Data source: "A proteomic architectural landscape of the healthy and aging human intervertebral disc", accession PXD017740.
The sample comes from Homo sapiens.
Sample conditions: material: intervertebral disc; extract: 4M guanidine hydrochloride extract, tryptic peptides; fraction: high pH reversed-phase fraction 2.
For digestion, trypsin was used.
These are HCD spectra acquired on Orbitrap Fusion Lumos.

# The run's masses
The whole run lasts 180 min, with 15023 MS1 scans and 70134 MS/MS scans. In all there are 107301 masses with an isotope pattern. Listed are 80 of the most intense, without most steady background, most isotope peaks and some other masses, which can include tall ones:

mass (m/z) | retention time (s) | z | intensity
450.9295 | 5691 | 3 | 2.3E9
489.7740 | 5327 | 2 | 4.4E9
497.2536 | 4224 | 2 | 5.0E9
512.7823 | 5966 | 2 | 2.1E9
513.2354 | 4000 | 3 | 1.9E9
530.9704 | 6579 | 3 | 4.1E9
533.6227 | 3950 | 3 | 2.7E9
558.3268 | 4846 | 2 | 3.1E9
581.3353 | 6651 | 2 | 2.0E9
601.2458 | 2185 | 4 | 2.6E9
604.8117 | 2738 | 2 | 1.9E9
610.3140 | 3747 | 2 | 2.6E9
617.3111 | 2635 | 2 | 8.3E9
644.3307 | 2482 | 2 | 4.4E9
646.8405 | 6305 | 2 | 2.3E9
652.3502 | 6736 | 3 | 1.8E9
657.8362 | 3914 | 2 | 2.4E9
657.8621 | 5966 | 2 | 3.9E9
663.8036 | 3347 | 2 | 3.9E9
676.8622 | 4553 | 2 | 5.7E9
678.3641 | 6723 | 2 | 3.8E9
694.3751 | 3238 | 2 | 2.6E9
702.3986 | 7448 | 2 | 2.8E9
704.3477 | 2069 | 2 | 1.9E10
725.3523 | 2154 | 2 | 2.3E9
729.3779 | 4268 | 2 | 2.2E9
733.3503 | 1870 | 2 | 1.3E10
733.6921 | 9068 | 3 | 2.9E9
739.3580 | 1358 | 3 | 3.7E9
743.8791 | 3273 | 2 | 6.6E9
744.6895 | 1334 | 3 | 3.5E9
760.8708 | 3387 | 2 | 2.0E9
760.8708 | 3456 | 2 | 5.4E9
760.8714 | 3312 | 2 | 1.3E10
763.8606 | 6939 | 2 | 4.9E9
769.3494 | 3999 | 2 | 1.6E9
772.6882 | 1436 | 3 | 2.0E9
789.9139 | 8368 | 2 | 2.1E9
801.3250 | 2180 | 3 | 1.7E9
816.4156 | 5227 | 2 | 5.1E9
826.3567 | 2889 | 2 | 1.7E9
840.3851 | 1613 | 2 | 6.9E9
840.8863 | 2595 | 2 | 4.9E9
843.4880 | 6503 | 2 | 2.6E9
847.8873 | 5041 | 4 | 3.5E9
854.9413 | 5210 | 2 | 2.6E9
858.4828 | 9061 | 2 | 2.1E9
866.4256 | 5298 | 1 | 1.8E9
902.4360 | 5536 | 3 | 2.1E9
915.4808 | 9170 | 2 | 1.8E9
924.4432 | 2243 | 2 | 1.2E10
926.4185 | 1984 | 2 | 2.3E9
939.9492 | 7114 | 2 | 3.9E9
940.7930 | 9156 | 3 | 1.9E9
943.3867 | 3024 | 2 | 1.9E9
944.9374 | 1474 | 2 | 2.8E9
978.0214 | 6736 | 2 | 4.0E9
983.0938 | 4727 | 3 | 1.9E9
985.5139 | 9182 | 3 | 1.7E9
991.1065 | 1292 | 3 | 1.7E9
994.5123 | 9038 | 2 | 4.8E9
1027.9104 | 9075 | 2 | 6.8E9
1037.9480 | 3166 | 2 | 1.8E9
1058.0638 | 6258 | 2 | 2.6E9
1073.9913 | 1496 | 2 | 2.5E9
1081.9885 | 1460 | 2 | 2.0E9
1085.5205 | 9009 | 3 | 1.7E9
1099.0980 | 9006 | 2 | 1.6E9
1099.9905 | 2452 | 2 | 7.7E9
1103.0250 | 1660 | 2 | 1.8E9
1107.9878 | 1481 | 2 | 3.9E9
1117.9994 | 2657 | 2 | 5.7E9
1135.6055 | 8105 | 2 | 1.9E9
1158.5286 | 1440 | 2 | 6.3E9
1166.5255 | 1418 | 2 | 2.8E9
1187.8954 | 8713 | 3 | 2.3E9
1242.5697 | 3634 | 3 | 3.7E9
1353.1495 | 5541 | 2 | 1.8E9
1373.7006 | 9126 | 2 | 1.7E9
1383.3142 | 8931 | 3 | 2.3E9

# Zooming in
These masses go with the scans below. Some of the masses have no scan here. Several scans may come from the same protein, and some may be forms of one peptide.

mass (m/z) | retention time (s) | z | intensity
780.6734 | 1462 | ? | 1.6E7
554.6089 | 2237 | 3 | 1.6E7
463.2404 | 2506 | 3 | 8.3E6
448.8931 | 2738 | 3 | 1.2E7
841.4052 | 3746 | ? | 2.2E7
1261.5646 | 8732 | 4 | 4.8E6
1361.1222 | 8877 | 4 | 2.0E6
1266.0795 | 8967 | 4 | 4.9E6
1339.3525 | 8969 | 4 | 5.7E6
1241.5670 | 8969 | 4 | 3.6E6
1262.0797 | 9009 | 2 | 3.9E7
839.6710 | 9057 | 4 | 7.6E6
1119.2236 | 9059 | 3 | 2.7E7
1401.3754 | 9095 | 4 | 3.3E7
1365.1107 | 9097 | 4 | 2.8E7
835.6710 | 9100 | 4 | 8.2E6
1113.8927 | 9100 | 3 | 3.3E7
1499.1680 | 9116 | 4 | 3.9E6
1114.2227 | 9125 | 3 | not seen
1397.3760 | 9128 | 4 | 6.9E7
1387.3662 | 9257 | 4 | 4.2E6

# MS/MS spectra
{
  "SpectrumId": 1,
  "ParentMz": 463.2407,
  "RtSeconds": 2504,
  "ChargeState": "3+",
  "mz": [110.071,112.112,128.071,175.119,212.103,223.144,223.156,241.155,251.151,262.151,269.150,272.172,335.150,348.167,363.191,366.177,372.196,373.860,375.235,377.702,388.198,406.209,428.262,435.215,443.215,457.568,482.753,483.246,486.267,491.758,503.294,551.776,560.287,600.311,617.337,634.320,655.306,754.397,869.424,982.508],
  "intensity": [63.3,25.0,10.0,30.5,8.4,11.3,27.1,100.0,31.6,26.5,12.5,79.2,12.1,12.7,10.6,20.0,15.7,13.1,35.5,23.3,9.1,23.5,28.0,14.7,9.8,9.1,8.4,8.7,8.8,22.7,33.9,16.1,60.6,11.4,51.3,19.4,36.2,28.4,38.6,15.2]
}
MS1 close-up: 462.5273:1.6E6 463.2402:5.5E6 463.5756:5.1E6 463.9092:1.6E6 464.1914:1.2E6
Potential peptides:
* [Delta:H(2)C(2)]-ELHLDHNQISR | highly likely
Source protein: Fibromodulin (FMOD, Q06828)
Interpreted peaks: 175.119 [y1] | 262.151 [y2] | 375.235 [y3] | 503.294 [y4] | 617.337 [y5] | 754.397 [y6] | 377.702 [y6(2+)] | 869.424 [y7] | 435.215 [y7(2+)] | 982.508 [y8] | 491.758 [y8(2+)] | 560.287 [y9(2+)] | 373.860 [y9(3+)] | 269.150 [b2] | 406.209 [b3] | 634.320 [b5] | 443.215 [b7(2+)] | 486.267 [y4-NH3] | 600.311 [y5-NH3] | 482.753 [y8-H2O(2+)] | 483.246 [y8-NH3(2+)] | 551.776 [y9-NH3(2+)] | 388.198 [b3-H2O] | 128.071 [a1] | 241.155 [a2] | 457.568 [p-NH3(3+)] | 223.156 [int(LH-CO)] | 251.151 [int(LH)] | 366.177 [int(HLD)] | 110.071 [imm. H]

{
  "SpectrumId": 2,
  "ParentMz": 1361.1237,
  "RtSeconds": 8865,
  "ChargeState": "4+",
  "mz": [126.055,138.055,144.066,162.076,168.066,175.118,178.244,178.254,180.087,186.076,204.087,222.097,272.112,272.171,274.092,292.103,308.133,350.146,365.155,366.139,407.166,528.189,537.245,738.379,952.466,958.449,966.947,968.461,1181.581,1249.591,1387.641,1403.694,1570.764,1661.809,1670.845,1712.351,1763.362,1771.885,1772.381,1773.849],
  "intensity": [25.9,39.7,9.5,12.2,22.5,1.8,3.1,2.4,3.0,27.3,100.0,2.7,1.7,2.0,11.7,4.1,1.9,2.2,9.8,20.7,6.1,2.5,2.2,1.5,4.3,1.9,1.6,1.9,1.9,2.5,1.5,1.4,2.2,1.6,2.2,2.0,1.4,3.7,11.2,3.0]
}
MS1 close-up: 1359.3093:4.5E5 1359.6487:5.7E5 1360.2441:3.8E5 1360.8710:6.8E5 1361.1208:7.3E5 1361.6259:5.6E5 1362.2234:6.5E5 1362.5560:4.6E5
Potential peptides: no peptide assigned

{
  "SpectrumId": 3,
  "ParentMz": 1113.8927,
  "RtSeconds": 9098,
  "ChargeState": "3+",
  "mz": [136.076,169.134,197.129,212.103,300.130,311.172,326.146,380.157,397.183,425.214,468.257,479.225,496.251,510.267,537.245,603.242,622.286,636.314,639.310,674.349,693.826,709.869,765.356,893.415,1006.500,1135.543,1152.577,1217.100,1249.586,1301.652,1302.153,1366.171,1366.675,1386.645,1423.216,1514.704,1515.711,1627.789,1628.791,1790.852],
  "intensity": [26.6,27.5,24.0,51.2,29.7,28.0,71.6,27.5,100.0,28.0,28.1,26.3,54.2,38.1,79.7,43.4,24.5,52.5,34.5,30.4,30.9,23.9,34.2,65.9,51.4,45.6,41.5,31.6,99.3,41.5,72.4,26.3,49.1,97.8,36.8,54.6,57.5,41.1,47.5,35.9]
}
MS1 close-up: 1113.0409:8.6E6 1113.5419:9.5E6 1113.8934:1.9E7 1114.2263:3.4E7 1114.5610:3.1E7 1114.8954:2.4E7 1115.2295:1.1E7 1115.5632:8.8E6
Potential peptides:
* VPNNALEGLENLTALYLQHNEIQEVGSSMR | almost certain
Source protein: Fibromodulin (FMOD, Q06828)
Interpreted peaks: 537.245 [y5] | 636.314 [y6] | 765.356 [y7] | 893.415 [y8] | 1006.500 [y9] | 1135.543 [y10] | 1249.586 [y11] | 1386.645 [y12] | 693.826 [y12(2+)] | 1514.704 [y13] | 1627.789 [y14] | 1790.852 [y15] | 1301.652 [y23(2+)] | 1366.171 [y24(2+)] | 197.129 [b2] | 311.172 [b3] | 425.214 [b4] | 496.251 [b5] | 479.225 [b5-NH3] | 169.134 [a2] | 468.257 [a5] | 212.103 [int(PN)] | 300.130 [int(NNA)] | 326.146 [int(PNN)] | 397.183 [int(PNNA)] | 510.267 [int(PNNAL)] | 639.310 [int(PNNALE)] | 136.076 [imm. Y] | 1302.153 [y23(2+)+i] | 1366.675 [y24(2+)+i] | 1515.711 [y13+i] | 1628.791 [y14+i]

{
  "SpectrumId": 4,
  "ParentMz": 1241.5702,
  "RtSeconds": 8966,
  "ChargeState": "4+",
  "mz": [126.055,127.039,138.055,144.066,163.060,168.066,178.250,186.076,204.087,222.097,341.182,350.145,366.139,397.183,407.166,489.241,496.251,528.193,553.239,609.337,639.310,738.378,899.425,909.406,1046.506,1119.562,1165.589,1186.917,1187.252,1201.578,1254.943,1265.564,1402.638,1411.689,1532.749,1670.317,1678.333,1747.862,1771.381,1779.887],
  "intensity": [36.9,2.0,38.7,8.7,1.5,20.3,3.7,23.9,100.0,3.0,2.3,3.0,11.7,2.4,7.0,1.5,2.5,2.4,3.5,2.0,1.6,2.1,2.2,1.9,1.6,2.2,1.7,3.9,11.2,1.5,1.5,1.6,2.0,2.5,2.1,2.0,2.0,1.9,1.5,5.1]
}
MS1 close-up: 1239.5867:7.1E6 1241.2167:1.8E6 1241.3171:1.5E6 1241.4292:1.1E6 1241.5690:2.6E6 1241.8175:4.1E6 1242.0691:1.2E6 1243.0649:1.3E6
Potential peptides:
* VPNNALEGLENLTALYLQHNEIQEVGSSM[Oxidation]R plus an N-glycan near 1607 Da; its composition is open, taking the precursor as the M+1 isotope peak | highly likely
Source protein: Fibromodulin (FMOD, Q06828)
Interpreted peaks: 553.239 [y5] | 909.406 [y8] | 1265.564 [y11] | 1402.638 [y12] | 1046.506 [y18(2+)] | 496.251 [b5] | 609.337 [b6] | 738.378 [b7] | 489.241 [y5-CH4SO] | 1201.578 [y11-CH4SO] | 138.055 [HexNAc fragment] | 144.066 [HexNAc fragment] | 168.066 [HexNAc-2H2O] | 186.076 [HexNAc-H2O] | 204.087 [HexNAc] | 366.139 [HexHexNAc] | 528.193 [Hex2HexNAc] | 1186.917 [Y1(3+)] | 1678.333 [Y0(2+)] | 1779.887 [Y1(2+)] | 397.183 [int(PNNA)] | 639.310 [int(PNNALE)] | 1187.252 [Y1(3+)+i]

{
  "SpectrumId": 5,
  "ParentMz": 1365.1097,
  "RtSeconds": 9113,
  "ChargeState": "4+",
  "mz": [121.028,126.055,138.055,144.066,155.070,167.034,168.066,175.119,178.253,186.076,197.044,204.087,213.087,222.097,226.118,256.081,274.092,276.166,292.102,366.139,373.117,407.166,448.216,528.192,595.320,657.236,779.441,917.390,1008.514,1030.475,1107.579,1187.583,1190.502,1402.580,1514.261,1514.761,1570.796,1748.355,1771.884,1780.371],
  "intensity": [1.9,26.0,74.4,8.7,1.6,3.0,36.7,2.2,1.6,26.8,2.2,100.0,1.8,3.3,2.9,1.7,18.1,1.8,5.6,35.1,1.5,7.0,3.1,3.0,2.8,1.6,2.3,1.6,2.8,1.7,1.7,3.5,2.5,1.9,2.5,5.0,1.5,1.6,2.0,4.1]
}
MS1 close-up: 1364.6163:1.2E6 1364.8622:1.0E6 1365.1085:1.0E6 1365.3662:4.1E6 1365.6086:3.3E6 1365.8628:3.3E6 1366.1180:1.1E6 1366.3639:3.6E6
Potential peptides: unknown

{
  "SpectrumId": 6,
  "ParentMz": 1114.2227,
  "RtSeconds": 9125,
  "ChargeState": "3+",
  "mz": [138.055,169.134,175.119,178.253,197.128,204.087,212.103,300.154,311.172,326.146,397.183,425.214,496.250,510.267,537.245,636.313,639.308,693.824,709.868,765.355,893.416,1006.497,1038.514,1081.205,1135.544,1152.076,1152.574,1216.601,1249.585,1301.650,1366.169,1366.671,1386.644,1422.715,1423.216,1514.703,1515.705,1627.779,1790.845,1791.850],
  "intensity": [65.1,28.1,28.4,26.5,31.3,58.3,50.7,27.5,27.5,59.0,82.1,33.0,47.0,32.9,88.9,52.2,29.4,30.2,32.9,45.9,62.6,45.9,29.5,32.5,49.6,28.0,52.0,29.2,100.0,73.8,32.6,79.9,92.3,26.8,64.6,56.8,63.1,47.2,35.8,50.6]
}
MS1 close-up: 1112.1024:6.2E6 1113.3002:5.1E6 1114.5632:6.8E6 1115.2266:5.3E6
Potential peptides:
* VPNNALEGLENLTALYLQHNEIQEVGSSMR via the M+1 peak | highly likely
Source protein: Fibromodulin (FMOD, Q06828)
Interpreted peaks: 175.119 [y1] | 537.245 [y5] | 636.313 [y6] | 765.355 [y7] | 893.416 [y8] | 1006.497 [y9] | 1135.544 [y10] | 1249.585 [y11] | 1386.644 [y12] | 693.824 [y12(2+)] | 1514.703 [y13] | 1627.779 [y14] | 1790.845 [y15] | 1038.514 [y18(2+)] | 1152.076 [y20(2+)] | 1216.601 [y21(2+)] | 1301.650 [y23(2+)] | 1366.169 [y24(2+)] | 1422.715 [y25(2+)] | 197.128 [b2] | 311.172 [b3] | 425.214 [b4] | 496.250 [b5] | 169.134 [a2] | 212.103 [int(PN)] | 300.154 [int(LEG)] | 326.146 [int(PNN)] | 397.183 [int(PNNA)] | 510.267 [int(PNNAL)] | 639.308 [int(PNNALE)] | 1152.574 [y20(2+)+i] | 1366.671 [y24(2+)+i] | 1423.216 [y25(2+)+i] | 1515.705 [y13+i] | 1791.850 [y15+i]

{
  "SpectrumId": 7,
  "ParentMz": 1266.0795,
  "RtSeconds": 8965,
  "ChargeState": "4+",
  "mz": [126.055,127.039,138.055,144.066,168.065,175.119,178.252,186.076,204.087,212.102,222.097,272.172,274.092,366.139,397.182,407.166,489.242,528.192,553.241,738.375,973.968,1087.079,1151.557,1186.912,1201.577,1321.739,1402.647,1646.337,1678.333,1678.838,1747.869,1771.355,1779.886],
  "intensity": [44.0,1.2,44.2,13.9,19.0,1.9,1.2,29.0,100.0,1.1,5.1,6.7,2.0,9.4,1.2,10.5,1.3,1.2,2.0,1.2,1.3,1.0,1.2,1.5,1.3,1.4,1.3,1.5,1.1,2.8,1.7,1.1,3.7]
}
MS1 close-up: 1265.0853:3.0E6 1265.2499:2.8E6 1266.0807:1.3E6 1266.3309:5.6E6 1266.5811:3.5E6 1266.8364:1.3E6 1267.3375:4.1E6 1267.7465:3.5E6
Potential peptides: no reliable match

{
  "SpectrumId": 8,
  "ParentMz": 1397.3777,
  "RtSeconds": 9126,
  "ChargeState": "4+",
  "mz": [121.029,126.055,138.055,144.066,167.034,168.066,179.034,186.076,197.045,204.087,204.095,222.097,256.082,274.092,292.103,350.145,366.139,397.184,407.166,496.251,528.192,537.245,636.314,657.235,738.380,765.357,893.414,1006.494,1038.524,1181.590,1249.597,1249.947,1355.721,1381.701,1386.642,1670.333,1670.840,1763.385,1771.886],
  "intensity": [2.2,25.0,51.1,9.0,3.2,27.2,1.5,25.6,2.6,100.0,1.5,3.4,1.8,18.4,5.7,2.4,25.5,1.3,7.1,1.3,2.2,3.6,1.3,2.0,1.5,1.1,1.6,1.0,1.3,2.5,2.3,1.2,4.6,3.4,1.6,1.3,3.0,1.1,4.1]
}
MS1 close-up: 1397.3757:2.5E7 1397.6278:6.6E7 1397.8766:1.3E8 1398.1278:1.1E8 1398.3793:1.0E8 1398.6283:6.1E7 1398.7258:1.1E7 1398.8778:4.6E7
Potential peptides:
* VPNNALEGLEN[Glycan:HexNAc5Hex4NeuAc2]LTALYLQHNEIQEVGSSMR via the M+1 peak | highly likely
Source protein: Fibromodulin (FMOD, Q06828)
Interpreted peaks: 537.245 [y5] | 636.314 [y6] | 765.357 [y7] | 893.414 [y8] | 1006.494 [y9] | 1249.597 [y11] | 1386.642 [y12] | 1038.524 [y18(2+)] | 496.251 [b5] | 738.380 [b7] | 138.055 [HexNAc fragment] | 144.066 [HexNAc fragment] | 168.066 [HexNAc-2H2O] | 186.076 [HexNAc-H2O] | 204.087 [HexNAc] | 274.092 [NeuAc-H2O] | 292.103 [NeuAc] | 366.139 [HexHexNAc] | 528.192 [Hex2HexNAc] | 657.235 [HexHexNAcNeuAc] | 1181.590 [Y1(3+)] | 1670.333 [Y0(2+)] | 1771.886 [Y1(2+)] | 397.184 [int(PNNA)] | 1670.840 [Y0(2+)+i]

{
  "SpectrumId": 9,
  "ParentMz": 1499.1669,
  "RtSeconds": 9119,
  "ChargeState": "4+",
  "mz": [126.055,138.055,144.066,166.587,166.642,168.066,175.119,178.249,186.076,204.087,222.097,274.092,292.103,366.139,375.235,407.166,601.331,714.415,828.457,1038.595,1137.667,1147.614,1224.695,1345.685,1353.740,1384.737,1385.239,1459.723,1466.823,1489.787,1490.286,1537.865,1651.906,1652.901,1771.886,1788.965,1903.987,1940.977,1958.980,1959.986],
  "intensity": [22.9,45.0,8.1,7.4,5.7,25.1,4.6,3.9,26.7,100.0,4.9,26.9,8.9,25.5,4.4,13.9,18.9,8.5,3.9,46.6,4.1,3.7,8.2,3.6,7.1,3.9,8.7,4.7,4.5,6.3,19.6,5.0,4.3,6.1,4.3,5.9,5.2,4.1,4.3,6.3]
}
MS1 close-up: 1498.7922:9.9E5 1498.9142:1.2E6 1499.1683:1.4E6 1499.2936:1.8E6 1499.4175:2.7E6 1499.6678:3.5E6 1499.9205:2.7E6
Potential peptides: none found

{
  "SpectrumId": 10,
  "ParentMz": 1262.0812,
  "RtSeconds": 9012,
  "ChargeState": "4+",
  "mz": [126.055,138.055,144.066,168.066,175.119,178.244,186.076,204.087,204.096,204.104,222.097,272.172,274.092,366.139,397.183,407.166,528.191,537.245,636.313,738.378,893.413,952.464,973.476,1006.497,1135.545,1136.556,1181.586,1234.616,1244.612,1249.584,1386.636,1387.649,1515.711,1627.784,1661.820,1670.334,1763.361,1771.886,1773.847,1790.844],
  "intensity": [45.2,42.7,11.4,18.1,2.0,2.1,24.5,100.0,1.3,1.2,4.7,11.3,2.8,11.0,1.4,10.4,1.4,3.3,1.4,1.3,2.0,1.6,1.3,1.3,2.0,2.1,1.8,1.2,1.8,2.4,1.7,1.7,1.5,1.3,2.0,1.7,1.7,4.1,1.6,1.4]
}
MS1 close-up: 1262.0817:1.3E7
Potential peptides:
* VPNNALEGLEN[Glycan:HexNAc6Hex3]LTALYLQHNEIQEVGSSMR via the M+1 peak | highly likely
Source protein: Fibromodulin (FMOD, Q06828)
Interpreted peaks: 175.119 [y1] | 537.245 [y5] | 636.313 [y6] | 893.413 [y8] | 1006.497 [y9] | 1135.545 [y10] | 1249.584 [y11] | 1386.636 [y12] | 1627.784 [y14] | 1790.844 [y15] | 952.464 [y16(2+)] | 738.378 [b7] | 138.055 [HexNAc fragment] | 144.066 [HexNAc fragment] | 168.066 [HexNAc-2H2O] | 186.076 [HexNAc-H2O] | 204.087 [HexNAc] | 366.139 [HexHexNAc] | 528.191 [Hex2HexNAc] | 1181.586 [Y1(3+)] | 1670.334 [Y0(2+)] | 1771.886 [Y1(2+)] | 397.183 [int(PNNA)] | 1136.556 [y10+i] | 1387.649 [y12+i]

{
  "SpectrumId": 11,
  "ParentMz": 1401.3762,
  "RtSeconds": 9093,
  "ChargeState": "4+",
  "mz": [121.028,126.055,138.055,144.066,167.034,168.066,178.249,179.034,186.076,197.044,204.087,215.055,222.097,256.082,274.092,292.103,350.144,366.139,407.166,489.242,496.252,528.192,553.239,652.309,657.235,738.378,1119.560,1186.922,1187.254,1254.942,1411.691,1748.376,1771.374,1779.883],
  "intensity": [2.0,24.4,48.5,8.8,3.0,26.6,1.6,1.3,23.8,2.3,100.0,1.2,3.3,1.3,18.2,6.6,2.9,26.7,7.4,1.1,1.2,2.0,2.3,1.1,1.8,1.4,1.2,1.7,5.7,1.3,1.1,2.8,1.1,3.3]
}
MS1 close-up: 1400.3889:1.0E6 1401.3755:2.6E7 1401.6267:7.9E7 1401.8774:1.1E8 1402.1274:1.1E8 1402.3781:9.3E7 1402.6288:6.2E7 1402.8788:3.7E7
Potential peptides: no confident match

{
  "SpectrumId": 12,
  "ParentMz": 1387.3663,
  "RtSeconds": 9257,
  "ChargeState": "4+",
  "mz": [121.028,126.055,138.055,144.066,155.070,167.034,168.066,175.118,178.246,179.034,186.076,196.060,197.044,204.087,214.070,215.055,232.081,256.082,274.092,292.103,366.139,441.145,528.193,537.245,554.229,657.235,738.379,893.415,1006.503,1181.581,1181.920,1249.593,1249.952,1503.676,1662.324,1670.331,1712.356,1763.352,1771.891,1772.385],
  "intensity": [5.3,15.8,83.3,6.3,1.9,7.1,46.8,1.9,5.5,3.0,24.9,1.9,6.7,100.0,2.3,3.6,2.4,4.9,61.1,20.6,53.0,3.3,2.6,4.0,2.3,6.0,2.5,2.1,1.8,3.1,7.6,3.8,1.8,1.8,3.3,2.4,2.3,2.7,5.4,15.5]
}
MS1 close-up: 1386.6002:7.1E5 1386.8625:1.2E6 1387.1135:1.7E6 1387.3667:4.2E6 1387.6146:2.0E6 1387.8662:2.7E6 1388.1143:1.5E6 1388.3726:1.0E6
Potential peptides:
* VPNNALEGLEN[Glycan:HexNAc4Hex5NeuAc2]LTALYLQHNEIQEVGSSMR via the M+2 peak | highly likely
Source protein: Fibromodulin (FMOD, Q06828)
Interpreted peaks: 175.118 [y1] | 537.245 [y5] | 893.415 [y8] | 1006.503 [y9] | 1249.593 [y11] | 738.379 [b7] | 138.055 [HexNAc fragment] | 144.066 [HexNAc fragment] | 168.066 [HexNAc-2H2O] | 186.076 [HexNAc-H2O] | 204.087 [HexNAc] | 274.092 [NeuAc-H2O] | 292.103 [NeuAc] | 366.139 [HexHexNAc] | 528.193 [Hex2HexNAc] | 657.235 [HexHexNAcNeuAc] | 1181.581 [Y1(3+)] | 1670.331 [Y0(2+)] | 1771.891 [Y1(2+)] | 1181.920 [Y1(3+)+i] | 1772.385 [Y1(2+)+i]

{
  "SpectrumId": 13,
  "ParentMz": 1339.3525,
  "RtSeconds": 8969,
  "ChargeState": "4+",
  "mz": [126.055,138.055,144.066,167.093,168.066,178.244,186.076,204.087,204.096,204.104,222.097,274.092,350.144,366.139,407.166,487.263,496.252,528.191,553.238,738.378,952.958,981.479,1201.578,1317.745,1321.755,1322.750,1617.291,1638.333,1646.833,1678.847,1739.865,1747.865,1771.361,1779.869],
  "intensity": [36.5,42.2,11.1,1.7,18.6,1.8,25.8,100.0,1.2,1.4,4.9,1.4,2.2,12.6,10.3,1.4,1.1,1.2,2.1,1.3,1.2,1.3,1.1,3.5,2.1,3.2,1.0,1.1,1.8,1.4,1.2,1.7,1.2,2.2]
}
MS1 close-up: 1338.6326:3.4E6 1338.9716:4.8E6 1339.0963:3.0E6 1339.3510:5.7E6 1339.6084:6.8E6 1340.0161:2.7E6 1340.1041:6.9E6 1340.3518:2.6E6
Potential peptides: none found

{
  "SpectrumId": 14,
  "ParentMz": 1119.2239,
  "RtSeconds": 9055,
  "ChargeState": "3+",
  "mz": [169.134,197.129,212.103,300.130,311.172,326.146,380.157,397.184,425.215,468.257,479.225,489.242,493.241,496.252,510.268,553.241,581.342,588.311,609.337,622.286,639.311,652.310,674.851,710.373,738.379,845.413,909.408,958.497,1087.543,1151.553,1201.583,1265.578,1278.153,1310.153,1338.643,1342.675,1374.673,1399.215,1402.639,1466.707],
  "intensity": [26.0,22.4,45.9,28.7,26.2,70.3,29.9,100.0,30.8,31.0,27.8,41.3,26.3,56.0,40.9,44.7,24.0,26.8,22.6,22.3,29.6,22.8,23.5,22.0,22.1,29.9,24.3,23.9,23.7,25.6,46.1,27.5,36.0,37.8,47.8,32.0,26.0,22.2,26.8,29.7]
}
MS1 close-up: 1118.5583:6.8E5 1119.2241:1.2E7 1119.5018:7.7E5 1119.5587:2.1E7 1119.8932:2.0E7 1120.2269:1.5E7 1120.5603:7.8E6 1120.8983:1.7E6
Compared with scan 3, this peptide measures about 15.99 Da heavier. Shared peaks include scan 3's b2, b3, b4 and b5. Shifted by that mass: scan 3's y5 to 553.241, y6 to 652.310, y8 to 909.408, y11 to 1265.578, y12 to 1402.639.
Potential peptides:
* VPNNALEGLENLTALYLQHNEIQEVGSSM[Oxidation]R | highly likely
Source protein: Fibromodulin (FMOD, Q06828)
Interpreted peaks: 553.241 [y5] | 652.310 [y6] | 909.408 [y8] | 1265.578 [y11] | 1402.639 [y12] | 197.129 [b2] | 311.172 [b3] | 425.215 [b4] | 496.252 [b5] | 609.337 [b6] | 738.379 [b7] | 489.242 [y5-CH4SO] | 588.311 [y6-CH4SO] | 845.413 [y8-CH4SO] | 958.497 [y9-CH4SO] | 1087.543 [y10-CH4SO] | 1201.583 [y11-CH4SO] | 1338.643 [y12-CH4SO] | 1466.707 [y13-CH4SO] | 479.225 [b5-NH3] | 169.134 [a2] | 468.257 [a5] | 581.342 [a6] | 300.130 [int(NNA)] | 326.146 [int(PNN)] | 397.184 [int(PNNA)] | 510.268 [int(PNNAL)] | 639.311 [int(PNNALE)]

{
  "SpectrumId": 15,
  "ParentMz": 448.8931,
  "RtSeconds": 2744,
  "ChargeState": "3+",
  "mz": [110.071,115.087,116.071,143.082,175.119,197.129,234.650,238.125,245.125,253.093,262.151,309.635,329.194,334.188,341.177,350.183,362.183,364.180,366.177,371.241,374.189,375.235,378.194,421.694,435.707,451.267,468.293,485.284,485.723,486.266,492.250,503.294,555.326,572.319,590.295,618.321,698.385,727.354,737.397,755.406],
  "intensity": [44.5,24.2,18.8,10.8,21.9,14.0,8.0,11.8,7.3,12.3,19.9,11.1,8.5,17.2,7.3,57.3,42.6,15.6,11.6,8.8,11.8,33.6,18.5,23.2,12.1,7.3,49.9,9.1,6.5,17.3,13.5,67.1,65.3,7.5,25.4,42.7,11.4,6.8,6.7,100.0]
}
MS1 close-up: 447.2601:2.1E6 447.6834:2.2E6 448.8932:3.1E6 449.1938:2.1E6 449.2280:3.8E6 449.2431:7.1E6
Potential peptides:
* ELHLDHN[Ammonia-loss]QISR | about even
Source protein: Fibromodulin (FMOD, Q06828), if the peptide is right
Interpreted peaks: 175.119 [y1] | 262.151 [y2] | 375.235 [y3] | 503.294 [y4] | 421.694 [b7(2+)] | 485.723 [b8(2+)] | 245.125 [y2-NH3] | 485.284 [y4-H2O] | 486.266 [y4-NH3] | 362.183 [b3-H2O] | 590.295 [b5-H2O] | 727.354 [b6-H2O] | 364.180 [b6-H2O(2+)] | 366.177 [int(HLD)] | 110.071 [imm. H]

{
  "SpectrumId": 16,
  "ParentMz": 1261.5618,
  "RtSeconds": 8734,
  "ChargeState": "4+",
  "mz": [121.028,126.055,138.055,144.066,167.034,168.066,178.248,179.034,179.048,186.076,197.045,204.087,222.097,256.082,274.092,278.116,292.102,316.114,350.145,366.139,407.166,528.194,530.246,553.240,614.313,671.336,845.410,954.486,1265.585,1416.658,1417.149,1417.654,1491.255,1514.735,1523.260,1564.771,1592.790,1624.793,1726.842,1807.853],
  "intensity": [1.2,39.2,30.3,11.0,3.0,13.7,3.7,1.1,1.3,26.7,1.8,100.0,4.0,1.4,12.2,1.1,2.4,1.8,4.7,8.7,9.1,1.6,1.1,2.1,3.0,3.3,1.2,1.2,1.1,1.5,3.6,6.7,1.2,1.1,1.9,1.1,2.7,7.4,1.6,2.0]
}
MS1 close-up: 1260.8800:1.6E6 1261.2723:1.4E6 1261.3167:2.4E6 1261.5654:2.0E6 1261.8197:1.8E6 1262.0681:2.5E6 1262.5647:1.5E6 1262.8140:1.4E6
Potential peptides: none found

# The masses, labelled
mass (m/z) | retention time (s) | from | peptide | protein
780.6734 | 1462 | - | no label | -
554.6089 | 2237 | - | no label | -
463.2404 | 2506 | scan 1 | [Delta:H(2)C(2)]-ELHLDHNQISR | FMOD
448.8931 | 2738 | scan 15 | ELHLDHN[Ammonia-loss]QISR (only a guess) | FMOD, if the peptide is right
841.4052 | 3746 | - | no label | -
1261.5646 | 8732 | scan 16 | no label | -
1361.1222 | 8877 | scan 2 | no label | -
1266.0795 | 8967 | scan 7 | no label | -
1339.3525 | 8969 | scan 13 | no label | -
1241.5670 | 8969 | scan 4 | VPNNALEGLENLTALYLQHNEIQEVGSSM[Oxidation]R plus an N-glycan near 1607 Da; its composition is open, taking the precursor as the M+1 isotope peak | FMOD
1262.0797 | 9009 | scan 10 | VPNNALEGLEN[Glycan:HexNAc6Hex3]LTALYLQHNEIQEVGSSMR via the M+1 peak | FMOD
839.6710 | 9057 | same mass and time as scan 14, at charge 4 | VPNNALEGLENLTALYLQHNEIQEVGSSM[Oxidation]R | FMOD
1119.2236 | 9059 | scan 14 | VPNNALEGLENLTALYLQHNEIQEVGSSM[Oxidation]R | FMOD
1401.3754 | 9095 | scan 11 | no label | -
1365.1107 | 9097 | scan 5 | no label | -
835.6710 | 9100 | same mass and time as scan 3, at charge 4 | VPNNALEGLENLTALYLQHNEIQEVGSSMR | FMOD
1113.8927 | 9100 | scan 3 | VPNNALEGLENLTALYLQHNEIQEVGSSMR | FMOD
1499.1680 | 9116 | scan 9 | no label | -
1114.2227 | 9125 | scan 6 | VPNNALEGLENLTALYLQHNEIQEVGSSMR via the M+1 peak | FMOD
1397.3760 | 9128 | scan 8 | VPNNALEGLEN[Glycan:HexNAc5Hex4NeuAc2]LTALYLQHNEIQEVGSSMR via the M+1 peak | FMOD
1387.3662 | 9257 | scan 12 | VPNNALEGLEN[Glycan:HexNAc4Hex5NeuAc2]LTALYLQHNEIQEVGSSMR via the M+2 peak | FMOD

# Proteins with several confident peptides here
- Scans 1, 3, 4, 6, 8, 10, 12 and 14: 2 peptides of Fibromodulin (FMOD, Q06828). These scans cover residues 180-220 of its 376 residues. Scan 15 may belong here too.